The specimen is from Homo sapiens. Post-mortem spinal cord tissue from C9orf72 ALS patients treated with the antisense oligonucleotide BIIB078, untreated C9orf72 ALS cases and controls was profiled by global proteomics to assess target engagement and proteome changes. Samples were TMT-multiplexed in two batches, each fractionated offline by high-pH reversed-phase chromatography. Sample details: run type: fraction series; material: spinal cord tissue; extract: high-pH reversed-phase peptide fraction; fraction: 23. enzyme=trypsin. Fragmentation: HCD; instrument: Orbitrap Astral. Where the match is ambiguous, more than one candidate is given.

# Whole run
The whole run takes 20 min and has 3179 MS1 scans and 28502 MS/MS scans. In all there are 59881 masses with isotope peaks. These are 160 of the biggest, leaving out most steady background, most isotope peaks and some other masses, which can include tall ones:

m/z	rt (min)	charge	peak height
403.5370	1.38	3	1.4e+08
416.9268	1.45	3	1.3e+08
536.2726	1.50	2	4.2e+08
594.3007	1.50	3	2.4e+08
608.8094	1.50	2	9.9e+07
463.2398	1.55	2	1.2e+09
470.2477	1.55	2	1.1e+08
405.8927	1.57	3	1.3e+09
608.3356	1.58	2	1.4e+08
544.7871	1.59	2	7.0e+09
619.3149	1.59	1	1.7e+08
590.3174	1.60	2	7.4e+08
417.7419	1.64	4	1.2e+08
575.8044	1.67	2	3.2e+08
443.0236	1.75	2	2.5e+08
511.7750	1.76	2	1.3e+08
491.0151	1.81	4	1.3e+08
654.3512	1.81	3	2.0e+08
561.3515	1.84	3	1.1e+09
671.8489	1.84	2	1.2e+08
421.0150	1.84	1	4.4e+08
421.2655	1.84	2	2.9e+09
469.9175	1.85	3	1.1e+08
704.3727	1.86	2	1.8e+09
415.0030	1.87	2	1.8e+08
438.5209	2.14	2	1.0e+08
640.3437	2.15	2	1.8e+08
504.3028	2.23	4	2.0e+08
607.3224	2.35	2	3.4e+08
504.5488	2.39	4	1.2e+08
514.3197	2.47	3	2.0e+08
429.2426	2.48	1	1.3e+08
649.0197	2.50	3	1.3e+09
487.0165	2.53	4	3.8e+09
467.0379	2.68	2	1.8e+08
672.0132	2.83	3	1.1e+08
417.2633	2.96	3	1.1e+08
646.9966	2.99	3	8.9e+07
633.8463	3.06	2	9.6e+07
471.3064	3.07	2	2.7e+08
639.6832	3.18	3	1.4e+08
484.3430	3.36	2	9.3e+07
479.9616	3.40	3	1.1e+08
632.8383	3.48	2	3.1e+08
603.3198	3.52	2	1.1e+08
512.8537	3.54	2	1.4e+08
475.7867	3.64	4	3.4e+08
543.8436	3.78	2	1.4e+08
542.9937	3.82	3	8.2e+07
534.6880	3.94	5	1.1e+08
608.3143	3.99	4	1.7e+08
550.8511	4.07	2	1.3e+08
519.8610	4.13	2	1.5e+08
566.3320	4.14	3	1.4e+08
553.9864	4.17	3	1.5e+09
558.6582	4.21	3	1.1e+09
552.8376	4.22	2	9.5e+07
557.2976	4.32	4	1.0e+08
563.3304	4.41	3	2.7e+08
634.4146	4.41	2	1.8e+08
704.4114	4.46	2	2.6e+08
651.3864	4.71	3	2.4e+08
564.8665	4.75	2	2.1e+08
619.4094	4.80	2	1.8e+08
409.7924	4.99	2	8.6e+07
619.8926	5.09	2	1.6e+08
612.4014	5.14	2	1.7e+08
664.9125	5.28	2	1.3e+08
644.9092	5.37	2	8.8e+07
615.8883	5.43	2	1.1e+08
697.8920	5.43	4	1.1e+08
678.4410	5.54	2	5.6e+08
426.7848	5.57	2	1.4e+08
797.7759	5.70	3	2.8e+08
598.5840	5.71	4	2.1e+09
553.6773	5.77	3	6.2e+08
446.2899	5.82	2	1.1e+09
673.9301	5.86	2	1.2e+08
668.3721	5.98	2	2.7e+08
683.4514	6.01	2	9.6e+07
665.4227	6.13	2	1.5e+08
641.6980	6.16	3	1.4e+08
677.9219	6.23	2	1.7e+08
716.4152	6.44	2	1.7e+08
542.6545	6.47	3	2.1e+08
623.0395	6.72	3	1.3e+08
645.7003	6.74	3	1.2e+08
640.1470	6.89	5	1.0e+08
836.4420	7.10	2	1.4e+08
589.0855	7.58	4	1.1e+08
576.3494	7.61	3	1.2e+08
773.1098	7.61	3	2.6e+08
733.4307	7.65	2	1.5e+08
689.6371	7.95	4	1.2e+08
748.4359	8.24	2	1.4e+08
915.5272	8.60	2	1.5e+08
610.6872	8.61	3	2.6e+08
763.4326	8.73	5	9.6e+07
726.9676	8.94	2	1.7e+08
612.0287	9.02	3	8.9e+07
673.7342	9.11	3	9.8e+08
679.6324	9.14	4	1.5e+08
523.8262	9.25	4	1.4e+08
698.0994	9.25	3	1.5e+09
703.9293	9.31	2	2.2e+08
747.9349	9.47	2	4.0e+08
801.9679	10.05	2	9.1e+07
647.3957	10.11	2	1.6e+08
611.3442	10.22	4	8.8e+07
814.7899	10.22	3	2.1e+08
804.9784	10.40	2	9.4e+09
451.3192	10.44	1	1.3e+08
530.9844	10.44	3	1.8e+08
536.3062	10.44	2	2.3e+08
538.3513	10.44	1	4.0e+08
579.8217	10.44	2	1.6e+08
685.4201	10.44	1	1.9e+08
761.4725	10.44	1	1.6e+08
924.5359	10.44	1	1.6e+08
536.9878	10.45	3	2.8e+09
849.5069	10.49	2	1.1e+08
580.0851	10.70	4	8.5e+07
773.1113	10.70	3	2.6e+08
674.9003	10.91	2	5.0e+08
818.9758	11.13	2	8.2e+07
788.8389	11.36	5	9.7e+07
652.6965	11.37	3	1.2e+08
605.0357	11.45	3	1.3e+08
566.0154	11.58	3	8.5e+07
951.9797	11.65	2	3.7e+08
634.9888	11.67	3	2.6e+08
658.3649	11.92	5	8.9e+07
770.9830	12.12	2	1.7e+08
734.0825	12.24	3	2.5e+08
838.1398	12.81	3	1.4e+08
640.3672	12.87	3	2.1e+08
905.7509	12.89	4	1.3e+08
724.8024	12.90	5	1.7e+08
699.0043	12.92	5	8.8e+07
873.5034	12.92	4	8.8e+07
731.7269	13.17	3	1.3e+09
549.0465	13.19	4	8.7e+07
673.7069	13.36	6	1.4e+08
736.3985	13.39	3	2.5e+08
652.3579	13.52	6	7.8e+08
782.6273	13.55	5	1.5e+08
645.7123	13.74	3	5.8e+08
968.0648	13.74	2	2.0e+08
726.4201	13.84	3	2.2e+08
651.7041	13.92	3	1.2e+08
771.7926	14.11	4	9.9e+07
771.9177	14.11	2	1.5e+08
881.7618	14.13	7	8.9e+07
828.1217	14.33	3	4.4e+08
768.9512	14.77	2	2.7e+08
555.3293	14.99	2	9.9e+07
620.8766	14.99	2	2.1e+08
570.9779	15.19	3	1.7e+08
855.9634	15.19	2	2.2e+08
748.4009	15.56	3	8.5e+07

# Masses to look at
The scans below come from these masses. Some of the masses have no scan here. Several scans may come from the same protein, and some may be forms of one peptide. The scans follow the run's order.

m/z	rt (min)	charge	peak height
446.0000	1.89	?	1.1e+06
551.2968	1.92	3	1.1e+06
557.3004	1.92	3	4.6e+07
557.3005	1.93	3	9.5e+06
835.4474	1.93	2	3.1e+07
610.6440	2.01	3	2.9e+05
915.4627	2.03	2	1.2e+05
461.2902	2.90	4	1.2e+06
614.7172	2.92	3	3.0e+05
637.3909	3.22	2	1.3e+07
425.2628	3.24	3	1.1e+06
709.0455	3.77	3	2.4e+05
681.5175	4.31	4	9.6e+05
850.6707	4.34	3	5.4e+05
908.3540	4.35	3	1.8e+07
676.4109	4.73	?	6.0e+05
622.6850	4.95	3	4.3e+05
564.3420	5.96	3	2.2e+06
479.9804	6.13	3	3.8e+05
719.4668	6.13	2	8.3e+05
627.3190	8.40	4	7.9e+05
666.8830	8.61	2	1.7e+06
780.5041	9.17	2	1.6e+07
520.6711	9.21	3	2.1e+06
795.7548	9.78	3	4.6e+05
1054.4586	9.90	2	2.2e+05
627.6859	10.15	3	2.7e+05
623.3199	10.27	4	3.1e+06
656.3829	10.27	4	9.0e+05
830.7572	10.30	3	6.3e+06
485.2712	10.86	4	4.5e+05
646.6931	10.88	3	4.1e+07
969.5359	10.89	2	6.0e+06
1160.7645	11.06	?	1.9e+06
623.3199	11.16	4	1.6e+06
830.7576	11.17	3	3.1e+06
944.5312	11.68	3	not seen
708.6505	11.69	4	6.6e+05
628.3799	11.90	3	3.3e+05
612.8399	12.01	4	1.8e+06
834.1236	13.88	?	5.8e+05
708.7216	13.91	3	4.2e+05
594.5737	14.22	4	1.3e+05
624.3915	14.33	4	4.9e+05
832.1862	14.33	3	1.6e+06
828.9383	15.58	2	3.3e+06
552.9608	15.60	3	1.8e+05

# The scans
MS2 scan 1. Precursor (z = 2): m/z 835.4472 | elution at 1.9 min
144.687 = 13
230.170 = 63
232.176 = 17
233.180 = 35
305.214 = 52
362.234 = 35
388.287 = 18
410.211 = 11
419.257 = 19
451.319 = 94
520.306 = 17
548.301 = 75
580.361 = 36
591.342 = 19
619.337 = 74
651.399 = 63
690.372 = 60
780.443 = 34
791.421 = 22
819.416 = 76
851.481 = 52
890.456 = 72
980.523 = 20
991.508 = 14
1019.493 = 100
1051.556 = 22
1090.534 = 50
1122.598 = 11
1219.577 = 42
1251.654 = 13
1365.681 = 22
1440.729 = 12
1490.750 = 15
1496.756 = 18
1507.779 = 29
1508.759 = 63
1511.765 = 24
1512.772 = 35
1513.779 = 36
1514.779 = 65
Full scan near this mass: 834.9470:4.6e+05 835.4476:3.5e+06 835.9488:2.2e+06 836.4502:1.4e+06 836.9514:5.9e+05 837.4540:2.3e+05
Possible peptides:
1. [+304.2071]-GGEAAEAEAEK[+304.2071] - 99%
From: Metallothionein-3 (MT3, P25713)
Assignments: y1 at 451.319; y2 at 580.361; y3 at 651.399; y4 at 780.443; y5 at 851.481; y6 at 980.523; y7 at 1051.556; y8 at 1122.598; b1 at 362.234; b2 at 419.257; b3 at 548.301; b4 at 619.337; b5 at 690.372; b6 at 819.416; b7 at 890.456; b8 at 1019.493; b9 at 1090.534; b10 at 1219.577; a3 at 520.306; a4 at 591.342; a6 at 791.421; a8 at 991.508; intact tag at 305.214

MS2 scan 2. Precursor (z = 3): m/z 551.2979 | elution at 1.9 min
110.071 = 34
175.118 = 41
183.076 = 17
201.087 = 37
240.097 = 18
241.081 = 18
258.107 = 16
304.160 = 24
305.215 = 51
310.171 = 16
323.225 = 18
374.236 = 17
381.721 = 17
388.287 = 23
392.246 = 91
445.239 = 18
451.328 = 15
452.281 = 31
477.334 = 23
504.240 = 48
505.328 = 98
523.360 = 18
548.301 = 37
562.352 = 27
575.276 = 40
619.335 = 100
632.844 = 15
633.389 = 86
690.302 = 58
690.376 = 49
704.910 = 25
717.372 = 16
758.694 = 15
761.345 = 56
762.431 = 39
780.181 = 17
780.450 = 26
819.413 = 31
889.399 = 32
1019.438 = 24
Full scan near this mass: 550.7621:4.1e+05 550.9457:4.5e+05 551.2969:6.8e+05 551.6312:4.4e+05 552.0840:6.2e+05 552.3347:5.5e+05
Relative to scan 1, the neutral mass is about 18.01 Da lighter. The peaks in common include that scan's b3, b4, b5, b6 and y1. Moved by the same mass: scan 1's y2 to 562.352, y3 to 633.389, y4 to 762.431.
Possible peptides:
1. [+304.2071]-GGEAAEAEAE[-18.0106]K[+304.2071] - 90%
From: Metallothionein-3 (MT3, P25713)
Assignments: y1 at 451.328; y2 at 562.352; y3 at 633.389; y4 at 762.431; y4^2+ at 381.721; b3 at 548.301; b4 at 619.335; b5 at 690.376; b6 at 819.413; GEA-H2O internal at 240.097; GEA internal at 258.107; intact tag at 305.215

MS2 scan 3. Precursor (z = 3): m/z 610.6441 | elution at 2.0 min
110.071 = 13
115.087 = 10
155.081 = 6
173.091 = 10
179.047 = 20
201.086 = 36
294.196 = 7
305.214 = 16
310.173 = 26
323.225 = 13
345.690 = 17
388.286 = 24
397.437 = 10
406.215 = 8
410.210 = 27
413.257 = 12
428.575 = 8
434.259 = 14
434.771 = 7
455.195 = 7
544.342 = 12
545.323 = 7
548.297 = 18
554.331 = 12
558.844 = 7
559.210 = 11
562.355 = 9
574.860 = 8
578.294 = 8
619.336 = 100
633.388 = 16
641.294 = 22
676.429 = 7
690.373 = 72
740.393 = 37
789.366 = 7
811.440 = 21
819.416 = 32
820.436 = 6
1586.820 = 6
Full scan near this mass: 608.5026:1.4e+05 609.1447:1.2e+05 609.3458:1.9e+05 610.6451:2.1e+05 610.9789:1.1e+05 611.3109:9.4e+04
Relative to scan 1, the neutral mass is about 160.03 Da heavier. Shared peaks include scan 1's b3, b4, b5 and b6. Moved by the same mass: scan 1's y2 to 740.393 (y3 here), y3 to 811.440 (y4 here).
Possible peptides:
1. [+304.2071]-GGEAAEAEAEK[+304.2071]C[+57.0215] - 99%
From: Metallothionein-3 (MT3, P25713)
Assignments: y1 at 179.047; y3 at 740.393; y4 at 811.440; y4^2+ at 406.215; b3 at 548.297; b4 at 619.336; b5 at 690.373; b6 at 819.416; EA-CO internal at 173.091; EA internal at 201.086; EK[+304.2071]-H2O internal at 544.342; EK[+304.2071] internal at 562.355; AEK[+304.2071] internal at 633.388; intact tag at 305.214

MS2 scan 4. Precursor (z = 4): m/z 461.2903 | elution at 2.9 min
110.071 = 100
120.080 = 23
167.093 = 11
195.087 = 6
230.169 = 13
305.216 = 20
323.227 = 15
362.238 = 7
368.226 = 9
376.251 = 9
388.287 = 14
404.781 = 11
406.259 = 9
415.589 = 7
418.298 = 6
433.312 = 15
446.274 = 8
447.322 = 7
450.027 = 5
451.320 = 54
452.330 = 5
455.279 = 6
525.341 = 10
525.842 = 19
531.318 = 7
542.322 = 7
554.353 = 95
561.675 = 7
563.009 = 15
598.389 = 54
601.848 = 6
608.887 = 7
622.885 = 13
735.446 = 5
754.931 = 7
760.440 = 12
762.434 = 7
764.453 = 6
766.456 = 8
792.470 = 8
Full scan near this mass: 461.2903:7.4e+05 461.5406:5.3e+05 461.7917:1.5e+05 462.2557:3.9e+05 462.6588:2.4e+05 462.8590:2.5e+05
Possible peptides:
1. [+304.2071]-AK[+304.2071]LEGHFK[+304.2071] - 99%
From: Ran-binding protein 6 (RANBP6, O60518)
Assignments: y1 at 451.320; y2 at 598.389; y3 at 735.446; y3^2+ at 368.226; y4 at 792.470; b1 at 376.251; b2^2+ at 404.781; b4^2+ at 525.842; b5^2+ at 554.353; b6^2+ at 622.885; b6^3+ at 415.589; y1-H2O at 433.312; GH-CO internal at 167.093; GH internal at 195.087; immonium H at 110.071; immonium F at 120.080; intact tag at 305.216

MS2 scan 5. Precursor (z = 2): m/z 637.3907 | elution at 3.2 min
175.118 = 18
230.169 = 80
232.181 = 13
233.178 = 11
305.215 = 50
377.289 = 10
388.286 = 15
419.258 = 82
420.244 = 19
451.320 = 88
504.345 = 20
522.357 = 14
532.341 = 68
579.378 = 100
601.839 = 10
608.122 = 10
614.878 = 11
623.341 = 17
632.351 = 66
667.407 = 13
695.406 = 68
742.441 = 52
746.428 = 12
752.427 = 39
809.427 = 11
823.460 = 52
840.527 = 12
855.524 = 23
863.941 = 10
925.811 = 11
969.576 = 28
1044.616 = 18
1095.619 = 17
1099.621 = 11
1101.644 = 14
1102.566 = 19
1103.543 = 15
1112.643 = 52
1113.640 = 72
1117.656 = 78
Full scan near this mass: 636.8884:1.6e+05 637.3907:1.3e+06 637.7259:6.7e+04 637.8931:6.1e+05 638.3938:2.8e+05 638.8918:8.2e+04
Possible peptides:
1. [+304.2071]-GAVYGAK[+304.2071] - 90%
From: Peroxisomal membrane protein 4 (PXMP4, Q9Y6I8)
Assignments: y1 at 451.320; y2 at 522.357; y3 at 579.378; y4 at 742.441; b3 at 532.341; b4 at 695.406; b5 at 752.427; b6 at 823.460; a3 at 504.345; a4 at 667.407; intact tag at 305.215

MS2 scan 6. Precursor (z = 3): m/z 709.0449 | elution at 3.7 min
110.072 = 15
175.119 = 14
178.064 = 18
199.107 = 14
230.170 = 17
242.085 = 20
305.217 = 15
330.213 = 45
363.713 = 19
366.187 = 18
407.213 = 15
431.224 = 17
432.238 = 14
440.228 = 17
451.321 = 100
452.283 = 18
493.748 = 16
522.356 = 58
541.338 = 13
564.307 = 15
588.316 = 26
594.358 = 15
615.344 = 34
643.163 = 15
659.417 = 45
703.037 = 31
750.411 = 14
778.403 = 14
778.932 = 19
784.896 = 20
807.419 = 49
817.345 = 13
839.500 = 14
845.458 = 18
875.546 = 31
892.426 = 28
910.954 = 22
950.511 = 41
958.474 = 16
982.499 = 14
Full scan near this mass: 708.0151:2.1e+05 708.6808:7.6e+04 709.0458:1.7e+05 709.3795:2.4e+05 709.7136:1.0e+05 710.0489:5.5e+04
Possible peptides:
1. [+304.2071]-FYYTAGSSSPTHAK[+304.2071] - 99%
From: Claudin-11 (CLDN11, O75508)
Assignments: y1 at 451.321; y2 at 522.356; y3 at 659.417; y3^2+ at 330.213; y9^2+ at 588.316; b1 at 452.283; b2 at 615.344; b3 at 778.403; b5 at 950.511; y5-H2O at 839.500; a3 at 750.411; precursor-H2O^3+ at 703.037; PT internal at 199.107; immonium H at 110.072; intact tag at 305.217

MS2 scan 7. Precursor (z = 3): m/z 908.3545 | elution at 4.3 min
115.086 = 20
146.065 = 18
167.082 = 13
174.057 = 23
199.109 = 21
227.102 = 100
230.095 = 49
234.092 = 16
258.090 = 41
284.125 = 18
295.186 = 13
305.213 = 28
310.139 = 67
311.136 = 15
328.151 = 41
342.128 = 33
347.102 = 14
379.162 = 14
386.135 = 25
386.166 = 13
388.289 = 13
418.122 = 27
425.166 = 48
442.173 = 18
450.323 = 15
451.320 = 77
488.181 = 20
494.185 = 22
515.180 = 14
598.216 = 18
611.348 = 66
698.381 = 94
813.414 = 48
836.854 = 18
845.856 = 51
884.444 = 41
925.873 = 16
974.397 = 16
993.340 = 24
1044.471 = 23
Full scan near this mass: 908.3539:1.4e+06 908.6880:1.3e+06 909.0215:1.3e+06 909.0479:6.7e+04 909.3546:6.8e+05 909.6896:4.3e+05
Possible peptides:
1. [+42.0106]-MDPETC[+57.0215]PC[+57.0215]PSGGSC[+57.0215]TC[+57.0215]ADSC[+57.0215]K[+304.2071] - 99%
From: Metallothionein-3 (MT3, P25713)
Assignments: y1 at 451.320; y2 at 611.348; y3 at 698.381; y4 at 813.414; y5 at 884.444; y6 at 1044.471; y13^2+ at 845.856; y14^2+ at 925.873; y15^2+ at 974.397; b1 at 174.057; b3 at 386.135; b4 at 515.180; y13-H2O^2+ at 836.854; b5-H2O at 598.216; a1 at 146.065; PE-CO internal at 199.109; PE internal at 227.102; C[+57.0215]P-CO internal at 230.095; C[+57.0215]P internal at 258.090; PET-H2O internal at 310.139; PET internal at 328.151; DPE internal at 342.128; C[+57.0215]AD internal at 347.102; PSGGS internal at 386.166; C[+57.0215]PC[+57.0215] internal at 418.122; PC[+57.0215]PS internal at 442.173; PETC[+57.0215] internal at 488.181; intact tag at 305.213

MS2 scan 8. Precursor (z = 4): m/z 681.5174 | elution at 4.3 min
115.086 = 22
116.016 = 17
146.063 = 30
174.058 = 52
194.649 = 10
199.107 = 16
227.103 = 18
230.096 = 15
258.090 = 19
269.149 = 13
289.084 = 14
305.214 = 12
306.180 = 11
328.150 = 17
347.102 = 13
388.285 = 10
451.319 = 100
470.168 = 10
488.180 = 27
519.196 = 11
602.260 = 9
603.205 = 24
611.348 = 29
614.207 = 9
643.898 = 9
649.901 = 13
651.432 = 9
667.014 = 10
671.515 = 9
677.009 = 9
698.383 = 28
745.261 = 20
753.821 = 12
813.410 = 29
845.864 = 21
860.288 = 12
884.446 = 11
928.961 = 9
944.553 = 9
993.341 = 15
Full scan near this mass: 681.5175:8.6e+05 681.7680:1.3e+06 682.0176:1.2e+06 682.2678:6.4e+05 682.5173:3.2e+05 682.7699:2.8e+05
Same neutral mass as scan 7, at another charge and at about the same time. The peaks in common include that scan's b1, y1, y2, y3, y4, y5 and y13^2+.
Possible peptides:
1. [+42.0106]-MDPETC[+57.0215]PC[+57.0215]PSGGSC[+57.0215]TC[+57.0215]ADSC[+57.0215]K[+304.2071] - 90%
From: Metallothionein-3 (MT3, P25713)
Assignments: y1 at 451.319; y2 at 611.348; y2^2+ at 306.180; y3 at 698.383; y4 at 813.410; y5 at 884.446; y11^2+ at 753.821; y13^2+ at 845.864; b1 at 174.058; b2 at 289.084; a1 at 146.063; precursor-H2O^4+ at 677.009; PE-CO internal at 199.107; PE internal at 227.103; C[+57.0215]P-CO internal at 230.096; C[+57.0215]P internal at 258.090; PET internal at 328.150; C[+57.0215]AD internal at 347.102; PETC[+57.0215] internal at 488.180; PETC[+57.0215]PC[+57.0215] internal at 745.261; intact tag at 305.214

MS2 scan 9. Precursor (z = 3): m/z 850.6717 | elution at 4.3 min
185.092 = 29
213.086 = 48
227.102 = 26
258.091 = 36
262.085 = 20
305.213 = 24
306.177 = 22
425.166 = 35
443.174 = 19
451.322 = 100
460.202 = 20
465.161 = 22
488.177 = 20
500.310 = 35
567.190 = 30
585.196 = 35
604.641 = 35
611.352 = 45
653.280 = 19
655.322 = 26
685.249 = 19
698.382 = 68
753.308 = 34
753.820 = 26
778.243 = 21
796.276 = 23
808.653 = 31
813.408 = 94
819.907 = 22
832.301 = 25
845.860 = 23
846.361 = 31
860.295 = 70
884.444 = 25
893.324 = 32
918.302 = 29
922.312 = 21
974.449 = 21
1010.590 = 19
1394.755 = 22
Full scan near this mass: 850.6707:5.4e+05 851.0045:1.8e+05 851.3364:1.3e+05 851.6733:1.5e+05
Against scan 8, the neutral mass is about 173.05 Da lighter. Recurring here: scan 8's y1, y2, y2^2+, y3, y4, y5, y11^2+ and y13^2+.
Possible peptides:
1. DPETC[+57.0215]PC[+57.0215]PSGGSC[+57.0215]TC[+57.0215]ADSC[+57.0215]K[+304.2071] - 99%
From: Metallothionein-3 (MT3, P25713)
Assignments: y1 at 451.322; y2 at 611.352; y2^2+ at 306.177; y3 at 698.382; y4 at 813.408; y5 at 884.444; y8^2+ at 653.280; y11^2+ at 753.820; y13^2+ at 845.860; b2 at 213.086; b4 at 443.174; b7 at 860.295; b4-H2O at 425.166; b5-H2O at 585.196; a2 at 185.092; PE internal at 227.102; C[+57.0215]P internal at 258.091; TC[+57.0215] internal at 262.085; PETC[+57.0215] internal at 488.177; intact tag at 305.213; y13^2+ M+1 at 846.361

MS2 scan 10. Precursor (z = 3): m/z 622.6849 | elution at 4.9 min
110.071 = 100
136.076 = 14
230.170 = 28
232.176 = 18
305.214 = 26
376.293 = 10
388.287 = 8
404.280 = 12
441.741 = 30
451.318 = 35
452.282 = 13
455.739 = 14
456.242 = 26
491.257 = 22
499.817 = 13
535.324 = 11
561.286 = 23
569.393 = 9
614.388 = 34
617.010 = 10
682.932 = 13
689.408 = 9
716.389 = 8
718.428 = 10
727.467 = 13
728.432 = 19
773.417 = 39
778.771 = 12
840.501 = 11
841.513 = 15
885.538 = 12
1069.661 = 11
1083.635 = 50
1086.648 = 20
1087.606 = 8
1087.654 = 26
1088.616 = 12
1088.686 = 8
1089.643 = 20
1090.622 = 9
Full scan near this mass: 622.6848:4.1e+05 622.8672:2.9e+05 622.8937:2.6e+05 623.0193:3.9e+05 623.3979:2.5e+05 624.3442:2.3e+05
Possible peptides:
1. [+304.2071]-FTYGHAGTIYK[+304.2071] - 99%
From: Kelch-like protein 36 (KLHL36, Q8N4N3)
Assignments: y1 at 451.318; y2 at 614.388; y3 at 727.467; y5 at 885.538; b1 at 452.282; b3 at 716.389; b4 at 773.417; b5^2+ at 455.739; b6^2+ at 491.257; b2-H2O at 535.324; b8-H2O^2+ at 561.286; precursor-NH3^3+ at 617.010; immonium H at 110.071; immonium Y at 136.076; intact tag at 305.214

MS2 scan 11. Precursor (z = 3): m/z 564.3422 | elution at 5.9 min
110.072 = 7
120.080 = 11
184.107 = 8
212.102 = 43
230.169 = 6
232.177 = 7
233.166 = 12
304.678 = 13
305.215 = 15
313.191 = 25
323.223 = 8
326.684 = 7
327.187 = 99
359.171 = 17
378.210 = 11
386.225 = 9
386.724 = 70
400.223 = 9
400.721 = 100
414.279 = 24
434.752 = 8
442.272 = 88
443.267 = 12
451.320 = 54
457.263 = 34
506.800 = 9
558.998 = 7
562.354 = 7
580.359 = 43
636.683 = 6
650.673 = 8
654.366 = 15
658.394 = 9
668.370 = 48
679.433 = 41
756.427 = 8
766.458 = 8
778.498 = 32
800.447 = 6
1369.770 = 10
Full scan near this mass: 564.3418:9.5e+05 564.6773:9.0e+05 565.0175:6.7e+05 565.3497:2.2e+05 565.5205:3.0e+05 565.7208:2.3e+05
Possible peptides:
1. [+304.2071]-HPNFLVVEK[+304.2071] - 99%
From: V-type proton ATPase subunit F (ATP6V1F, Q16864)
Assignments: y1 at 451.320; y2 at 580.359; y3 at 679.433; y4 at 778.498; b1 at 442.272; b3^2+ at 327.187; b4^2+ at 400.721; b5^2+ at 457.263; b6^2+ at 506.800; y2-H2O at 562.354; a1 at 414.279; PN-CO internal at 184.107; PN internal at 212.102; PNF internal at 359.171; immonium H at 110.072; immonium F at 120.080; intact tag at 305.215

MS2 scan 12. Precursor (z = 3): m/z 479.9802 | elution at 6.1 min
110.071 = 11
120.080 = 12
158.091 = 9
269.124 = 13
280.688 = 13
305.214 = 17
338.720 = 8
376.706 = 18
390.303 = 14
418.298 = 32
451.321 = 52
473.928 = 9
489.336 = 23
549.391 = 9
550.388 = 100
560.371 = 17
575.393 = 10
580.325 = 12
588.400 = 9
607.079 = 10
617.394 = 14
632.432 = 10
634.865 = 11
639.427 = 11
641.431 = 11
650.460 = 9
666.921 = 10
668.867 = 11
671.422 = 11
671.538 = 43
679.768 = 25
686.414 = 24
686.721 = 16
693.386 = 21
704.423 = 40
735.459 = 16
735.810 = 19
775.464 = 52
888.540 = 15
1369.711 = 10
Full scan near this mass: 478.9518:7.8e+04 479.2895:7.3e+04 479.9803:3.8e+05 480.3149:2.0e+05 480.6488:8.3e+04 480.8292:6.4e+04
Possible peptides:
1. [+304.2071]-LAAGSAIVK[+304.2071] - 99%
From: Sister chromatid cohesion protein PDS5 homolog B (PDS5B, Q9NTI5)
Assignments: y1 at 451.321; y2 at 550.388; b1 at 418.298; b2 at 489.336; b3 at 560.371; b4 at 617.394; b5 at 704.423; b6 at 775.464; b7 at 888.540; b5-H2O at 686.414; a1 at 390.303; intact tag at 305.214

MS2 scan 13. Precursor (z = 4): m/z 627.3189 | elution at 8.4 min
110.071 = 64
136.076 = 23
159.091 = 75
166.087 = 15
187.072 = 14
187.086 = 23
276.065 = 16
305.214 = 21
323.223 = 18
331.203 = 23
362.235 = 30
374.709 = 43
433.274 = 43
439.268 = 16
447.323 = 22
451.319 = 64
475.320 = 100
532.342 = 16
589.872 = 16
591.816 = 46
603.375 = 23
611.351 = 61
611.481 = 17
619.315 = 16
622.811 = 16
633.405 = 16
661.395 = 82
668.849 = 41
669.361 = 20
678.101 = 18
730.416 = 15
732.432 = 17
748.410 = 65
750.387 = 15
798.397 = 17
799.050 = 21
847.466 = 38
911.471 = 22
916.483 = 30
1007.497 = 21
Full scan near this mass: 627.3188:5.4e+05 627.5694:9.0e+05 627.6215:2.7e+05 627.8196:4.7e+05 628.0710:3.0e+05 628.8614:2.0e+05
Possible peptides:
1. [+304.2071]-GLWADC[+57.0215]VM[+15.9949]ATGLYHC[+57.0215]K[+304.2071] - 99%
From: Claudin-11 (CLDN11, O75508)
Assignments: y1 at 451.319; y2 at 611.351; y3 at 748.410; y3^2+ at 374.709; y4 at 911.471; y7^2+ at 591.816; y10^2+ at 750.387; b1 at 362.235; b2 at 475.320; b3 at 661.395; b4 at 732.432; b5 at 847.466; b6 at 1007.497; a2 at 447.323; a3 at 633.405; precursor-H2O^4+ at 622.811; AD internal at 187.072; DC[+57.0215] internal at 276.065; immonium H at 110.071; immonium Y at 136.076; immonium W at 159.091; intact tag at 305.214

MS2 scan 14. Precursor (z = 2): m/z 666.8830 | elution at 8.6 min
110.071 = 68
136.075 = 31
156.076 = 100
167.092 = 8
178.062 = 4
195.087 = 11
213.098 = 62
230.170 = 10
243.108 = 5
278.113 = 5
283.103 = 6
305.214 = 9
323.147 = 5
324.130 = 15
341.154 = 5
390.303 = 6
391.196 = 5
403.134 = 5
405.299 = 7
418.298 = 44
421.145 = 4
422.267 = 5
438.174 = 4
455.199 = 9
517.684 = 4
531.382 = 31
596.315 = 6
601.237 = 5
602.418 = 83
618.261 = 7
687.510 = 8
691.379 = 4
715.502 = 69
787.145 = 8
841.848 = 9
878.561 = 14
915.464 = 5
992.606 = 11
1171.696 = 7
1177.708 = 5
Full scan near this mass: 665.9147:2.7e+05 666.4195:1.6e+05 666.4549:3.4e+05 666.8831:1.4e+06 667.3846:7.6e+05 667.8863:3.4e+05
Possible peptides:
1. [+304.2071]-LLALYNQGH - 99%
From: Synaptic vesicle membrane protein VAT-1 homolog (VAT1, Q99536)
Assignments: y1 at 156.076; y2 at 213.098; y3 at 341.154; y4 at 455.199; y5 at 618.261; y8 at 915.464; b1 at 418.298; b2 at 531.382; b3 at 602.418; b4 at 715.502; b5 at 878.561; b6 at 992.606; y2-H2O at 195.087; y3-H2O at 323.147; y3-NH3 at 324.130; y4-NH3 at 438.174; y5-NH3 at 601.237; a1 at 390.303; a4 at 687.510; NQ internal at 243.108; YN internal at 278.113; LYN internal at 391.196; immonium H at 110.071; immonium Y at 136.075; intact tag at 305.214

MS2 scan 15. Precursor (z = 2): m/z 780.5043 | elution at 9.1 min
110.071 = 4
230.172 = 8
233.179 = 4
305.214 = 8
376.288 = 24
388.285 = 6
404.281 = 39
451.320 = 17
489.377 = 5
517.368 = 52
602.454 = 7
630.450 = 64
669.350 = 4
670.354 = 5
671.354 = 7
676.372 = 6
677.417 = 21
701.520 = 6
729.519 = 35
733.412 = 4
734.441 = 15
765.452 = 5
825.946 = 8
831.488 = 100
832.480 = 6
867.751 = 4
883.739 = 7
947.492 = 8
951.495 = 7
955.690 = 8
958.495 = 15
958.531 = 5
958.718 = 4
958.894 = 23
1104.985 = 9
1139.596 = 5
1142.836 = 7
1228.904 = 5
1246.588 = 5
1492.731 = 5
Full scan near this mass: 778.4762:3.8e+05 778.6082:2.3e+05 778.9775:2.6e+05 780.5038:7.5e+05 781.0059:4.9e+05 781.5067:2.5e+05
Possible peptides:
1. [+304.2071]-VLLVPGPEK[+304.2071] - 99%
From: Synaptic vesicle membrane protein VAT-1 homolog (VAT1, Q99536)
Assignments: y1 at 451.320; y3 at 677.417; y4 at 734.441; y5 at 831.488; b1 at 404.281; b2 at 517.368; b3 at 630.450; b4 at 729.519; a1 at 376.288; a2 at 489.377; a3 at 602.454; a4 at 701.520; intact tag at 305.214

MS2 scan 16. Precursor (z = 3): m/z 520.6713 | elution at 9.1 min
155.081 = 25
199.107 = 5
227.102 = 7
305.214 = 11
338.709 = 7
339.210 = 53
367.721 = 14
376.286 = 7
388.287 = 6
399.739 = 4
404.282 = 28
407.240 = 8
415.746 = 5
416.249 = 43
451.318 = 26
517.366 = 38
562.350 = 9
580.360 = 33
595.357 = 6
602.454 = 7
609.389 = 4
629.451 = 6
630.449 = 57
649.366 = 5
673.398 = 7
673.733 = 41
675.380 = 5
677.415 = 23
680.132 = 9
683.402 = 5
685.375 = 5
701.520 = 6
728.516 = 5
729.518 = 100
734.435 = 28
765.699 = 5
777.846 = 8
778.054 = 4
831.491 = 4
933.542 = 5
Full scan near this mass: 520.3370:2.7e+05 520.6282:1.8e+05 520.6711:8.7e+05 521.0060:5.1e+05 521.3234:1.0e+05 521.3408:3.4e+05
The same neutral mass as scan 15, at another charge and at about the same time. The peaks in common include that scan's b1, b2, b3, b4, y1, y3, y4 and y5.
Possible peptides:
1. [+304.2071]-VLLVPGPEK[+304.2071] - 99%
From: Synaptic vesicle membrane protein VAT-1 homolog (VAT1, Q99536)
Assignments: y1 at 451.318; y2 at 580.360; y3 at 677.415; y3^2+ at 339.210; y4 at 734.435; y4^2+ at 367.721; y5 at 831.491; y5^2+ at 416.249; b1 at 404.282; b2 at 517.366; b3 at 630.449; b4 at 729.518; y2-H2O at 562.350; y5-H2O^2+ at 407.240; a1 at 376.286; a3 at 602.454; a4 at 701.520; PG internal at 155.081; PE-CO internal at 199.107; PE internal at 227.102; intact tag at 305.214

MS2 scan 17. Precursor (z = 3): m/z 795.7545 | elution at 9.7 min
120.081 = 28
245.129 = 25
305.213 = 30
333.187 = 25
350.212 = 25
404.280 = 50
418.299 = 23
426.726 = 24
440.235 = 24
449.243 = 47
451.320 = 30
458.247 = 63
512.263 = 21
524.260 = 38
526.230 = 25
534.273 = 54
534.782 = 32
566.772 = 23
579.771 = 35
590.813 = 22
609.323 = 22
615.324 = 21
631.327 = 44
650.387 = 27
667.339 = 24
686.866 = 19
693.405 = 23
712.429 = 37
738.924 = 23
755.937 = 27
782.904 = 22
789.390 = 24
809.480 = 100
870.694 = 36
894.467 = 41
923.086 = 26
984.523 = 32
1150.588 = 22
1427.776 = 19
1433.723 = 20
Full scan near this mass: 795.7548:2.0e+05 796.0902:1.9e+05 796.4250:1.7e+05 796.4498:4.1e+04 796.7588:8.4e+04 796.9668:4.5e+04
Possible peptides:
1. [+304.2071]-LDGHTSC[+57.0215]TLWTPFNK[+304.2071] - 90%
From: TBC1 domain family member 9B (TBC1D9B, Q66K14)
Assignments: y1 at 451.320; y3 at 712.429; y4 at 809.480; b1 at 418.299; b6^2+ at 458.247; b6-H2O^2+ at 449.243; immonium F at 120.081; intact tag at 305.213

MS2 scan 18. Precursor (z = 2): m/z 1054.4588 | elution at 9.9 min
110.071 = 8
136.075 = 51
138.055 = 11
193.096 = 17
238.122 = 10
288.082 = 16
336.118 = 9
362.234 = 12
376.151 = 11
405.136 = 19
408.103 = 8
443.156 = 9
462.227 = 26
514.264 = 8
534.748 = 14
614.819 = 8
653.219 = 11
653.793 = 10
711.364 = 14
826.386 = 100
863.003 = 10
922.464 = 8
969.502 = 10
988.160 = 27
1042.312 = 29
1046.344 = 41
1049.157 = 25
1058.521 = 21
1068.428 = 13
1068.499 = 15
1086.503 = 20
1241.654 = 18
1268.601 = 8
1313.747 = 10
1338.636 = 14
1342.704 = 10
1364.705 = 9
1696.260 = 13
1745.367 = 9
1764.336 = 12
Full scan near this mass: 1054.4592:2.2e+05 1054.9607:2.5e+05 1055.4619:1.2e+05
Possible peptides:
1. [+304.2071]-GGYEDPYYGYDDGYAV - 75%
2. something else - 25%
From: Heterogeneous nuclear ribonucleoprotein R (HNRNPR, O43390), if the peptide is right
Assignments: b1 at 362.234; b4 at 711.364; b5 at 826.386; b7 at 1086.503; b7-H2O at 1068.499; DDG internal at 288.082; GYD internal at 336.118; DPY internal at 376.151; immonium Y at 136.075

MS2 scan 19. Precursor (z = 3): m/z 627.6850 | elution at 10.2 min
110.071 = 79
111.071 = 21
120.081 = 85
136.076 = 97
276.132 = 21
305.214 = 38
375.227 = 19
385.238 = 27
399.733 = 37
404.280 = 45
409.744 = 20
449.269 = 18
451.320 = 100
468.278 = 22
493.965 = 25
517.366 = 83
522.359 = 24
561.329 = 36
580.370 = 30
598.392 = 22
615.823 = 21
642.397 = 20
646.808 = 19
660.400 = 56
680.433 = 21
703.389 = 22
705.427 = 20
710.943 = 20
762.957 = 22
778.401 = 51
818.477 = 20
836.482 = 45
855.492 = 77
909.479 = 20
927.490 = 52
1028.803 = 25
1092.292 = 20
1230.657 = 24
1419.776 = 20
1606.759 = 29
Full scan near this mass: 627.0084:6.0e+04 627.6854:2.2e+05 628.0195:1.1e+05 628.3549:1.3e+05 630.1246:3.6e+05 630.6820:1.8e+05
Possible peptides:
1. [+304.2071]-VLYSC[+57.0215]VFGAEK[+304.2071] - 99%
From: AP-5 complex subunit sigma-1 (AP5S1, Q9NUS5)
Assignments: y1 at 451.320; y2 at 580.370; y5 at 855.492; b1 at 404.280; b2 at 517.366; b3 at 680.433; b5 at 927.490; b8 at 1230.657; b5-H2O at 909.479; FGA internal at 276.132; immonium F at 120.081; immonium Y at 136.076; intact tag at 305.214

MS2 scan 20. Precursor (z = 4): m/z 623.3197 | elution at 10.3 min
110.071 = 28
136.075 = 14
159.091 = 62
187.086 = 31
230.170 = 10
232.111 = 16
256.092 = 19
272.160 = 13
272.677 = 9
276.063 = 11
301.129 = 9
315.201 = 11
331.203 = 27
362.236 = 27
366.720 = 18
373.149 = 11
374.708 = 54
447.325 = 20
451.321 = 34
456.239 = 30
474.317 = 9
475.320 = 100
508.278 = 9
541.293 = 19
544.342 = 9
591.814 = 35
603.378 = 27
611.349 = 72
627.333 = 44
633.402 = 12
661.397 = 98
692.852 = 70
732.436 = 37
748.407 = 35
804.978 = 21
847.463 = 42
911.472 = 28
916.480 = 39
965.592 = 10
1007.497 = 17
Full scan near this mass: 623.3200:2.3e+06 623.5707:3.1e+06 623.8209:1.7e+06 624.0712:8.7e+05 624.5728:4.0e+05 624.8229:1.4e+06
Relative to scan 13, this peptide measures about 16.00 Da lighter. Shared peaks include that scan's b5, b6, y1, y2, y3, y3^2+, y4 and y7^2+.
Possible peptides:
1. [+304.2071]-GLWADC[+57.0215]VMATGLYHC[+57.0215]K[+304.2071] - 99%
From: Claudin-11 (CLDN11, O75508)
Assignments: y1 at 451.321; y2 at 611.349; y3 at 748.407; y3^2+ at 374.708; y4 at 911.472; y4^2+ at 456.239; y6^2+ at 541.293; y7^2+ at 591.814; y8^2+ at 627.333; y9^2+ at 692.852; b1 at 362.236; b2 at 475.320; b3 at 661.397; b4 at 732.436; b5 at 847.463; b6 at 1007.497; a2 at 447.325; a3 at 633.402; TGL internal at 272.160; DC[+57.0215] internal at 276.063; YH internal at 301.129; WAD internal at 373.149; immonium H at 110.071; immonium Y at 136.075; immonium W at 159.091

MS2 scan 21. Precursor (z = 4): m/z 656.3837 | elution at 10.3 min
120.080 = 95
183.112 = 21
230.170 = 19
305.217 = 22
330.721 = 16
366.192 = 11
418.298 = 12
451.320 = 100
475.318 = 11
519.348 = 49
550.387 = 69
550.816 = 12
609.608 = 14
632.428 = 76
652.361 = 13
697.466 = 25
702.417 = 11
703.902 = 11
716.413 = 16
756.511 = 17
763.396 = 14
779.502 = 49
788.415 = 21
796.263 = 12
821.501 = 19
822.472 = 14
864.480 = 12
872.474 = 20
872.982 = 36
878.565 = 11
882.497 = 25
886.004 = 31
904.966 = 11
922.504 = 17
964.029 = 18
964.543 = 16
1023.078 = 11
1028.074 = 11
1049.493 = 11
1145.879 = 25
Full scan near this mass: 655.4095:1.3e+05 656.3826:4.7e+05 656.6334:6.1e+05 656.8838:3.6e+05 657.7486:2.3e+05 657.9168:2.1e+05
Possible peptides:
1. [+304.2071]-LTLFVN[+0.9840]GQPRPLESSQVK[+304.2071] - 90%
From: Protein TFG (TFG, Q92734)
Assignments: y1 at 451.320; y2 at 550.387; y13^2+ at 872.982; y14^2+ at 922.504; b1 at 418.298; b2 at 519.348; b3 at 632.428; b4 at 779.502; b5 at 878.565; b10^2+ at 716.413; b12^2+ at 821.501; b13^2+ at 886.004; y6-NH3 at 964.543; y13-NH3^2+ at 864.480; b15-H2O^2+ at 964.029; b16-H2O^2+ at 1028.074; immonium F at 120.080; intact tag at 305.217

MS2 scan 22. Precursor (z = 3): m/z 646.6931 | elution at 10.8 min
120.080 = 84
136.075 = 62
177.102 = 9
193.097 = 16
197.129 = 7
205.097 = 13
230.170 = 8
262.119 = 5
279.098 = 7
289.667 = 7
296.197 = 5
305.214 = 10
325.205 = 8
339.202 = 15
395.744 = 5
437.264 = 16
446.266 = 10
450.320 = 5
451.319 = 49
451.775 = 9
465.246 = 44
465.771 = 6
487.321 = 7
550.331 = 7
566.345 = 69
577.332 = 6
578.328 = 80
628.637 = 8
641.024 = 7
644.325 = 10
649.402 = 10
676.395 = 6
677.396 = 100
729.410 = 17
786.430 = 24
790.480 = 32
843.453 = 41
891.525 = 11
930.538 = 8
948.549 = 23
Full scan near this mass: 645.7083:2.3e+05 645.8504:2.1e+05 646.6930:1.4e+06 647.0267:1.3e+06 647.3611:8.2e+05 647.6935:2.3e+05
Possible peptides:
1. [+304.2071]-C[+57.0215]LVLTGFGGYDK[+304.2071] - 99%
From: Synaptic vesicle membrane protein VAT-1 homolog (VAT1, Q99536)
Assignments: y1 at 451.319; y2 at 566.345; y3 at 729.410; y4 at 786.430; y5 at 843.453; b1 at 465.246; b2 at 578.328; b3 at 677.396; b4 at 790.480; b5 at 891.525; b6 at 948.549; b6-H2O at 930.538; a2 at 550.331; a3 at 649.402; GF-CO internal at 177.102; GF internal at 205.097; GFG internal at 262.119; YD internal at 279.098; immonium F at 120.080; immonium Y at 136.075; intact tag at 305.214

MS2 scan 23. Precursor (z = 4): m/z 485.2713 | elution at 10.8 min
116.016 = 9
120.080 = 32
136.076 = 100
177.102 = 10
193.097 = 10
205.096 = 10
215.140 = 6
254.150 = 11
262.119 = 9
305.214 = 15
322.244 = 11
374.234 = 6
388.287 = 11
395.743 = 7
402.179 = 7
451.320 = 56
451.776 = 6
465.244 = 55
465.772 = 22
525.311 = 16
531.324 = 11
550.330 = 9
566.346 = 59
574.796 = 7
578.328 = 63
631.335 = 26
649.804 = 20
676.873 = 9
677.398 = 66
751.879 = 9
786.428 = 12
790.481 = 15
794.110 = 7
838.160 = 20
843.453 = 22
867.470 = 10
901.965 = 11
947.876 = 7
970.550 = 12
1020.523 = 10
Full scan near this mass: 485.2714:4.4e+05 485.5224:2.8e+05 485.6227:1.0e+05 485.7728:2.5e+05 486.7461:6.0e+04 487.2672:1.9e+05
The same neutral mass as scan 22, in a different charge state and at about the same time. The peaks in common include scan 22's b1, b2, b3, b4, y1, y2, y4 and y5.
Possible peptides:
1. [+304.2071]-C[+57.0215]LVLTGFGGYDK[+304.2071] - 99%
From: Synaptic vesicle membrane protein VAT-1 homolog (VAT1, Q99536)
Assignments: y1 at 451.320; y2 at 566.346; y4 at 786.428; y5 at 843.453; y8^2+ at 574.796; y9^2+ at 631.335; b1 at 465.244; b2 at 578.328; b3 at 677.398; b4 at 790.481; a2 at 550.330; GF-CO internal at 177.102; GF internal at 205.096; LT internal at 215.140; GFG internal at 262.119; immonium F at 120.080; immonium Y at 136.076; intact tag at 305.214

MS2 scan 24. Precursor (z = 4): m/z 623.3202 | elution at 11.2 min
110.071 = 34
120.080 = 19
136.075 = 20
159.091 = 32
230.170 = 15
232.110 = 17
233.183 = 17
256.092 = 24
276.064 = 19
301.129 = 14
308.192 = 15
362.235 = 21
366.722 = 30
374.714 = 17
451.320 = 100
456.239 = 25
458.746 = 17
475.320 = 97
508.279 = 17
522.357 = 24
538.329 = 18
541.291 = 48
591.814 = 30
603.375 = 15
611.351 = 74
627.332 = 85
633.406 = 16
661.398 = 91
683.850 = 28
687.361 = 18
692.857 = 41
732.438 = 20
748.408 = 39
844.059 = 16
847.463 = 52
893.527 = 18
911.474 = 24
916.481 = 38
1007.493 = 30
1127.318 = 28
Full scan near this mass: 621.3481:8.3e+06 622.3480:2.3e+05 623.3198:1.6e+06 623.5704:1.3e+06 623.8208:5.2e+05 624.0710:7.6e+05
Same precursor as scan 20. The peaks in common include scan 20's y3, y3^2+, y4, y4^2+, y6^2+, y7^2+, y8^2+ and y9^2+.
Possible peptides:
1. [+304.2071]-GLWADC[+57.0215]VMATGLYHC[+57.0215]K[+304.2071] - 99%
From: Claudin-11 (CLDN11, O75508)
Assignments: y1 at 451.320; y2 at 611.351; y3 at 748.408; y3^2+ at 374.714; y4 at 911.474; y4^2+ at 456.239; y6^2+ at 541.291; y7^2+ at 591.814; y8^2+ at 627.332; y9^2+ at 692.857; b1 at 362.235; b2 at 475.320; b3 at 661.398; b4 at 732.438; b5 at 847.463; b6 at 1007.493; y9-H2O^2+ at 683.850; a3 at 633.406; DC[+57.0215] internal at 276.064; YH internal at 301.129; immonium H at 110.071; immonium Y at 136.075; immonium W at 159.091

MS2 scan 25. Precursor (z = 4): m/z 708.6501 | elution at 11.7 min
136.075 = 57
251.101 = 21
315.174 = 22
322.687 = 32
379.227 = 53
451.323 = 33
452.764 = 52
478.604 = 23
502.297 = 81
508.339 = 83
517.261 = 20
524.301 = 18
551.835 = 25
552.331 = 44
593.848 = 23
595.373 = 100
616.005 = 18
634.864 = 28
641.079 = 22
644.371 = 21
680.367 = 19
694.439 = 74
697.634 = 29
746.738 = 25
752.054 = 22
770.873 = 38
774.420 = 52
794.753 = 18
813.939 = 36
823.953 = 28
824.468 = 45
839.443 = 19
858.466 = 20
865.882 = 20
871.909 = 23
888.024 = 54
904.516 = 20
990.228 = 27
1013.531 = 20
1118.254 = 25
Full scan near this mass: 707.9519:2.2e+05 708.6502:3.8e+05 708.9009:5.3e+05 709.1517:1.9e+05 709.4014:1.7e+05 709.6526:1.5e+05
Possible peptides:
1. [+304.2071]-TTHLFVVTTENVQSYIVSGK[+304.2071] - 99%
From: Vacuolar protein sorting-associated protein 11 homolog (VPS11, Q9H270)
Assignments: y1 at 451.323; y2 at 508.339; y3 at 595.373; y4 at 694.439; b3 at 644.371; b3^2+ at 322.687; b4^2+ at 379.227; b5 at 904.516; b5^2+ at 452.764; b6^2+ at 502.297; b7^2+ at 551.835; b11^2+ at 774.420; b12^2+ at 823.953; SY internal at 251.101; immonium Y at 136.075

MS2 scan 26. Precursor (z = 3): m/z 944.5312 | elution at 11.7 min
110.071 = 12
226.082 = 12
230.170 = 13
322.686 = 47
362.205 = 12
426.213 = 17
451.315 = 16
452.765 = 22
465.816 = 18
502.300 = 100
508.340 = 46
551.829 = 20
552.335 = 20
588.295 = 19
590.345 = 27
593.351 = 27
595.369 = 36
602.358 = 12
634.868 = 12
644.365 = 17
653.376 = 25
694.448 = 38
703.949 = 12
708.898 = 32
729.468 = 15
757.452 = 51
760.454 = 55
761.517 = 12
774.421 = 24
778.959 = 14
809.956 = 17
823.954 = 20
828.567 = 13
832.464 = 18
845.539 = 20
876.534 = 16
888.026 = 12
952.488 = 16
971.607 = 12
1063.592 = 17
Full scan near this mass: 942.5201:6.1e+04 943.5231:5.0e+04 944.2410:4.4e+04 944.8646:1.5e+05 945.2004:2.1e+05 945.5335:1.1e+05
The same neutral mass as scan 25, in a different charge state and at about the same time. The peaks in common include scan 25's b6^2+, b7^2+, b11^2+, b12^2+, y1, y2, y3 and y4.
Possible peptides:
1. [+304.2071]-TTHLFVVTTENVQSYIVSGK[+304.2071] - 99%
From: Vacuolar protein sorting-associated protein 11 homolog (VPS11, Q9H270)
Assignments: y1 at 451.315; y2 at 508.340; y3 at 595.369; y4 at 694.448; y8^2+ at 593.351; b3 at 644.365; b3^2+ at 322.686; b4 at 757.452; b5^2+ at 452.765; b6^2+ at 502.300; b7^2+ at 551.829; b8^2+ at 602.358; b11^2+ at 774.421; b12^2+ at 823.954; immonium H at 110.071; b7^2+ M+1 at 552.335

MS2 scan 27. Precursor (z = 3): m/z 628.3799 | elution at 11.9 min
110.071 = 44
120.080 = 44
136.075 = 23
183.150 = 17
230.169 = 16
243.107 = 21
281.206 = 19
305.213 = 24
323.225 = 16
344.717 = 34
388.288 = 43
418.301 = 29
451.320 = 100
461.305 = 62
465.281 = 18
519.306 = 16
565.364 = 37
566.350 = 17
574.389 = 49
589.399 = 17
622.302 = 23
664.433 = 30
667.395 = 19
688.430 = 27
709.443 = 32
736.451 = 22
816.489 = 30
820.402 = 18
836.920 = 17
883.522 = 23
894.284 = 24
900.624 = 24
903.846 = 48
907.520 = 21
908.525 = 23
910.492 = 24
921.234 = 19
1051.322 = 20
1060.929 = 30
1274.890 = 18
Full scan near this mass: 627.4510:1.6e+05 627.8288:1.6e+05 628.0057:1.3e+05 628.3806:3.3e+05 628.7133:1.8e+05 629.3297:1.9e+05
Possible peptides:
1. [+304.2071]-GVINQLAFGIDK[+304.2071] - 99%
From: Cytoplasmic dynein 2 light intermediate chain 1 (DYNC2LI1, Q8TCX1)
Assignments: y1 at 451.320; y2 at 566.350; y4 at 736.451; y5 at 883.522; b2 at 461.305; b3 at 574.389; b4 at 688.430; b5 at 816.489; immonium F at 120.080; intact tag at 305.213

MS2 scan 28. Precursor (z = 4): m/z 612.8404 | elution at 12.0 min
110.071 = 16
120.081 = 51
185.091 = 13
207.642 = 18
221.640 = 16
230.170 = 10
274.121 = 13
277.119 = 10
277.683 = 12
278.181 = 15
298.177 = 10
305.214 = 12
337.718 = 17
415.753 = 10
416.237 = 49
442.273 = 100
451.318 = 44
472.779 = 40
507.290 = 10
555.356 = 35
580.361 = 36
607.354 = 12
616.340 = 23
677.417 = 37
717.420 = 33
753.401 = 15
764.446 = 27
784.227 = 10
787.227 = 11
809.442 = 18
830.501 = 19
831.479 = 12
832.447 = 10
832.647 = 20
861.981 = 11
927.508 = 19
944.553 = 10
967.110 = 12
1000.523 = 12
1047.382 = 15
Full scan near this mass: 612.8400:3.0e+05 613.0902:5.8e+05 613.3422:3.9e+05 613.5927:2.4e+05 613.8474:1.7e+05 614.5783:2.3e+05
Possible peptides:
1. [+304.2071]-HLFELC[+57.0215]IC[+57.0215]QILHEK[+304.2071] - 99%
From: ATP-binding cassette sub-family C member 4 (ABCC4, O15439)
Assignments: y1 at 451.318; y2 at 580.361; y3 at 717.420; y4 at 830.501; y4^2+ at 415.753; y7^2+ at 616.340; y10^2+ at 809.442; b1 at 442.273; b1^2+ at 221.640; b2 at 555.356; b2^2+ at 278.181; b4^2+ at 416.237; b5 at 944.553; b5^2+ at 472.779; LC[+57.0215] internal at 274.121; FE internal at 277.119; immonium H at 110.071; immonium F at 120.081; intact tag at 305.214

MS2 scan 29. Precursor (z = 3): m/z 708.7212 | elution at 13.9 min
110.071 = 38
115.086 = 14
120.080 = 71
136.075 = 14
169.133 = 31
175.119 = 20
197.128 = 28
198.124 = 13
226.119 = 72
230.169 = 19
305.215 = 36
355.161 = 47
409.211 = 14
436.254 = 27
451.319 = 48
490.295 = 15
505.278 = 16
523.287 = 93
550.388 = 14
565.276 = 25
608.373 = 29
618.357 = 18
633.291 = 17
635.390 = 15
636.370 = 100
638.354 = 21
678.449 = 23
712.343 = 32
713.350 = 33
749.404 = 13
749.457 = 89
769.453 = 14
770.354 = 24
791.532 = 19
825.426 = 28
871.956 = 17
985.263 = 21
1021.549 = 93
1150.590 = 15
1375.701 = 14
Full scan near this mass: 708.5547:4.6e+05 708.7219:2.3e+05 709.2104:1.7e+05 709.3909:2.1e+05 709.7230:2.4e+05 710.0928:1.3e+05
Possible peptides:
1. [+304.2071]-MSIIPQEPVLFTGTMR - 99%
From: ATP-binding cassette sub-family C member 4 (ABCC4, O15439)
Assignments: y1 at 175.119; y5 at 565.276; y6 at 712.343; y7 at 825.426; y9 at 1021.549; y10 at 1150.590; y12 at 1375.701; b1 at 436.254; b2 at 523.287; b3 at 636.370; b4 at 749.457; b2-H2O at 505.278; b3-H2O at 618.357; a3 at 608.373; PV-CO internal at 169.133; PV internal at 197.128; PQ-CO internal at 198.124; PQ internal at 226.119; PQE internal at 355.161; immonium F at 120.080; intact tag at 305.215

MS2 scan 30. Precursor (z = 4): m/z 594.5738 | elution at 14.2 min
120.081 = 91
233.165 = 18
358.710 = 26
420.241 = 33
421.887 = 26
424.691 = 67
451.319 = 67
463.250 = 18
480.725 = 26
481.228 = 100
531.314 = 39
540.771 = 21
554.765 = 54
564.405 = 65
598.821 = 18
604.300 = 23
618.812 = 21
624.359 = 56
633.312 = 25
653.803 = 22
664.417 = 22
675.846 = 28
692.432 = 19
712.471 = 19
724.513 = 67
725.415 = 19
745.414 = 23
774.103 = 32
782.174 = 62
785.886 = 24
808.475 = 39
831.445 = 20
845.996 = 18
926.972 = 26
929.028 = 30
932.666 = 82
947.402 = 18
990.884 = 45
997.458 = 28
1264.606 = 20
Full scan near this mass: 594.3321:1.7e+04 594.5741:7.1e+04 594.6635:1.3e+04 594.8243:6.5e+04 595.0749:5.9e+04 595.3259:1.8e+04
Possible peptides:
1. [+304.2071]-DMHC[+57.0215]IFVGAESLFLK[+304.2071] - 99%
From: NEDD4-binding protein 1 (N4BP1, O75113)
Assignments: y1 at 451.319; y2 at 564.405; b1 at 420.241; b4^2+ at 424.691; b5^2+ at 481.228; b6^2+ at 554.765; b7^2+ at 604.300; b8 at 1264.606; immonium F at 120.081

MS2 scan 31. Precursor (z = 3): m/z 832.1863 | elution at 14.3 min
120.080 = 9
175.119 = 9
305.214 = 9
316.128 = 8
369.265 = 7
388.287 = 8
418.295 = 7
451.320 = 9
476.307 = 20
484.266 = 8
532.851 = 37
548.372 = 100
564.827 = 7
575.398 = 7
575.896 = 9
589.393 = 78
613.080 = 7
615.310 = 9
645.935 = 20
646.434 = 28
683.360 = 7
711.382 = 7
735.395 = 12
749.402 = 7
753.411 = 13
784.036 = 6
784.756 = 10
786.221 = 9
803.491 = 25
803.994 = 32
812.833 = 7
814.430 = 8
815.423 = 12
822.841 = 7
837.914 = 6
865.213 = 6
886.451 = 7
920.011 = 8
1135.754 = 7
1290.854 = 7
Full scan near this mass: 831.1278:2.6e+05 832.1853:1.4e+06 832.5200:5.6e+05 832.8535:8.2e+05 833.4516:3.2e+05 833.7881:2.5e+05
Possible peptides:
1. [+304.2071]-K[+304.2071]VDLIIWEIEVPK[+304.2071] - 99%
From: A-kinase anchor protein 1, mitochondrial (AKAP1, Q92667)
Assignments: y1 at 451.320; y2 at 548.372; b1^2+ at 369.265; b3^2+ at 476.307; b4^2+ at 532.851; b5^2+ at 589.393; b6 at 1290.854; b6^2+ at 645.935; b8^2+ at 803.491; WE internal at 316.128; intact tag at 305.214; b6^2+ M+1 at 646.434; b8^2+ M+1 at 803.994

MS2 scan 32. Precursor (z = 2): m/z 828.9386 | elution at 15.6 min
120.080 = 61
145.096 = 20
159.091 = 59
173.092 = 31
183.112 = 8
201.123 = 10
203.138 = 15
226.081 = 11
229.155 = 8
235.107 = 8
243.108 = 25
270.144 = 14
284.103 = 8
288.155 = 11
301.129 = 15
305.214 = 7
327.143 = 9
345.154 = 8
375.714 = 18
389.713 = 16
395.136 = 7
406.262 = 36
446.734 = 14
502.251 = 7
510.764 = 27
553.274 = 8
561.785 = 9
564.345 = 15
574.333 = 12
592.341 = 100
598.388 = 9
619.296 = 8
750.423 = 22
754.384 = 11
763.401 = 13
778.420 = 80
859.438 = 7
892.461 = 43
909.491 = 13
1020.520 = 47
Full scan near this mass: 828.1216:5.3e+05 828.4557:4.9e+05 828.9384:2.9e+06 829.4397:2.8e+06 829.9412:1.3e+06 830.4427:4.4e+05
Possible peptides:
1. [+304.2071]-TWWNQFSVTAL - 99%
From: Synaptic vesicle membrane protein VAT-1 homolog (VAT1, Q99536)
Assignments: y2 at 203.138; b1 at 406.262; b2 at 592.341; b3 at 778.420; b4 at 892.461; b5 at 1020.520; b2-H2O at 574.333; a2 at 564.345; a3 at 750.423; TA-CO internal at 145.096; TA internal at 173.092; VT-H2O internal at 183.112; VT internal at 201.123; FS internal at 235.107; NQ internal at 243.108; SVT-H2O internal at 270.144; SVT internal at 288.155; WN internal at 301.129; immonium F at 120.080; immonium W at 159.091; intact tag at 305.214

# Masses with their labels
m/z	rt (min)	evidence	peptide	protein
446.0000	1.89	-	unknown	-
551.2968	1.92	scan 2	[+304.2071]-GGEAAEAEAE[-18.0106]K[+304.2071]	MT3
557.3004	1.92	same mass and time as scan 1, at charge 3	[+304.2071]-GGEAAEAEAEK[+304.2071]	MT3
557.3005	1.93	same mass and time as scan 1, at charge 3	[+304.2071]-GGEAAEAEAEK[+304.2071]	MT3
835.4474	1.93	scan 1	[+304.2071]-GGEAAEAEAEK[+304.2071]	MT3
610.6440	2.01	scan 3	[+304.2071]-GGEAAEAEAEK[+304.2071]C[+57.0215]	MT3
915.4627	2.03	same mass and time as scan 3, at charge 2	[+304.2071]-GGEAAEAEAEK[+304.2071]C[+57.0215]	MT3
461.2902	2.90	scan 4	[+304.2071]-AK[+304.2071]LEGHFK[+304.2071]	RANBP6
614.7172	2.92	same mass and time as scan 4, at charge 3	[+304.2071]-AK[+304.2071]LEGHFK[+304.2071]	RANBP6
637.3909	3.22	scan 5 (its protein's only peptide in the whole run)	[+304.2071]-GAVYGAK[+304.2071]	PXMP4 (rests on one peptide)
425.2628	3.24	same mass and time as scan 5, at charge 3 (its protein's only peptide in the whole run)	[+304.2071]-GAVYGAK[+304.2071]	PXMP4 (rests on one peptide)
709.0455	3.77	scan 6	[+304.2071]-FYYTAGSSSPTHAK[+304.2071]	CLDN11
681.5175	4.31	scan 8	[+42.0106]-MDPETC[+57.0215]PC[+57.0215]PSGGSC[+57.0215]TC[+57.0215]ADSC[+57.0215]K[+304.2071]	MT3
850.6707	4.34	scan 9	DPETC[+57.0215]PC[+57.0215]PSGGSC[+57.0215]TC[+57.0215]ADSC[+57.0215]K[+304.2071]	MT3
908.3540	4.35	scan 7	[+42.0106]-MDPETC[+57.0215]PC[+57.0215]PSGGSC[+57.0215]TC[+57.0215]ADSC[+57.0215]K[+304.2071]	MT3
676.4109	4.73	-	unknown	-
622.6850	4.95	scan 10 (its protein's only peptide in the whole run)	[+304.2071]-FTYGHAGTIYK[+304.2071]	KLHL36 (rests on one peptide)
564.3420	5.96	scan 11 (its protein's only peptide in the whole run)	[+304.2071]-HPNFLVVEK[+304.2071]	ATP6V1F (rests on one peptide)
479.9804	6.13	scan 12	[+304.2071]-LAAGSAIVK[+304.2071]	PDS5B
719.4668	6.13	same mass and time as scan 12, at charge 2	[+304.2071]-LAAGSAIVK[+304.2071]	PDS5B
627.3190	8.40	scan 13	[+304.2071]-GLWADC[+57.0215]VM[+15.9949]ATGLYHC[+57.0215]K[+304.2071]	CLDN11
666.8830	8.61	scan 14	[+304.2071]-LLALYNQGH	VAT1
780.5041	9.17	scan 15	[+304.2071]-VLLVPGPEK[+304.2071]	VAT1
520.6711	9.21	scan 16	[+304.2071]-VLLVPGPEK[+304.2071]	VAT1
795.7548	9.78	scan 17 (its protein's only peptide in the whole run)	[+304.2071]-LDGHTSC[+57.0215]TLWTPFNK[+304.2071]	TBC1D9B (rests on one peptide)
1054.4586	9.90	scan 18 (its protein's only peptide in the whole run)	[+304.2071]-GGYEDPYYGYDDGYAV (uncertain)	HNRNPR, if the peptide is right (rests on one peptide)
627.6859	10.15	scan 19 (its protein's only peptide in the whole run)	[+304.2071]-VLYSC[+57.0215]VFGAEK[+304.2071]	AP5S1 (rests on one peptide)
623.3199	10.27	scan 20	[+304.2071]-GLWADC[+57.0215]VMATGLYHC[+57.0215]K[+304.2071]	CLDN11
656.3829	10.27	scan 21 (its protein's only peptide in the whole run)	[+304.2071]-LTLFVN[+0.9840]GQPRPLESSQVK[+304.2071]	TFG (rests on one peptide)
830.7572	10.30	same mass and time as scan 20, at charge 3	[+304.2071]-GLWADC[+57.0215]VMATGLYHC[+57.0215]K[+304.2071]	CLDN11
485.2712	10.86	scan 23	[+304.2071]-C[+57.0215]LVLTGFGGYDK[+304.2071]	VAT1
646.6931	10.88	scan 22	[+304.2071]-C[+57.0215]LVLTGFGGYDK[+304.2071]	VAT1
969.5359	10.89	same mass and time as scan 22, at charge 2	[+304.2071]-C[+57.0215]LVLTGFGGYDK[+304.2071]	VAT1
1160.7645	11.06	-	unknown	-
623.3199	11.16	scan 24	[+304.2071]-GLWADC[+57.0215]VMATGLYHC[+57.0215]K[+304.2071]	CLDN11
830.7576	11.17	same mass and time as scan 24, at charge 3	[+304.2071]-GLWADC[+57.0215]VMATGLYHC[+57.0215]K[+304.2071]	CLDN11
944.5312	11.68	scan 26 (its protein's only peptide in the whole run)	[+304.2071]-TTHLFVVTTENVQSYIVSGK[+304.2071]	VPS11 (rests on one peptide)
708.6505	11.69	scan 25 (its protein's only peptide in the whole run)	[+304.2071]-TTHLFVVTTENVQSYIVSGK[+304.2071]	VPS11 (rests on one peptide)
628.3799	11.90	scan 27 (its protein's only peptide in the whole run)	[+304.2071]-GVINQLAFGIDK[+304.2071]	DYNC2LI1 (rests on one peptide)
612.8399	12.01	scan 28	[+304.2071]-HLFELC[+57.0215]IC[+57.0215]QILHEK[+304.2071]	ABCC4
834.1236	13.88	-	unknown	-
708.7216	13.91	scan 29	[+304.2071]-MSIIPQEPVLFTGTMR	ABCC4
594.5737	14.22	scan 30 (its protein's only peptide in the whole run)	[+304.2071]-DMHC[+57.0215]IFVGAESLFLK[+304.2071]	N4BP1 (rests on one peptide)
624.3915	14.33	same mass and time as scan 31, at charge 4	[+304.2071]-K[+304.2071]VDLIIWEIEVPK[+304.2071]	AKAP1
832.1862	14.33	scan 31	[+304.2071]-K[+304.2071]VDLIIWEIEVPK[+304.2071]	AKAP1
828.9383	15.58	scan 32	[+304.2071]-TWWNQFSVTAL	VAT1
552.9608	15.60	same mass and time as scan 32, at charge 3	[+304.2071]-TWWNQFSVTAL	VAT1

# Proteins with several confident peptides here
- Scans 1, 2, 3, 7, 8 and 9: 4 peptides of Metallothionein-3 (MT3, P25713). These scans cover residues 1-21 and 53-64 of its 68 residues.
- Scans 6, 13, 20 and 24: 2 peptides of Claudin-11 (CLDN11, O75508). These scans cover residues 51-66 and 190-203 of its 207 residues.
- Scans 14, 15, 16, 22, 23 and 32: 4 peptides of Synaptic vesicle membrane protein VAT-1 homolog (VAT1, Q99536). These scans cover residues 50-61, 304-314, 345-353 and 383-391 of its 393 residues.
- Scans 28 and 29: 2 peptides of ATP-binding cassette sub-family C member 4 (ABCC4, O15439). These scans cover residues 572-585 and 1117-1132 of its 1325 residues.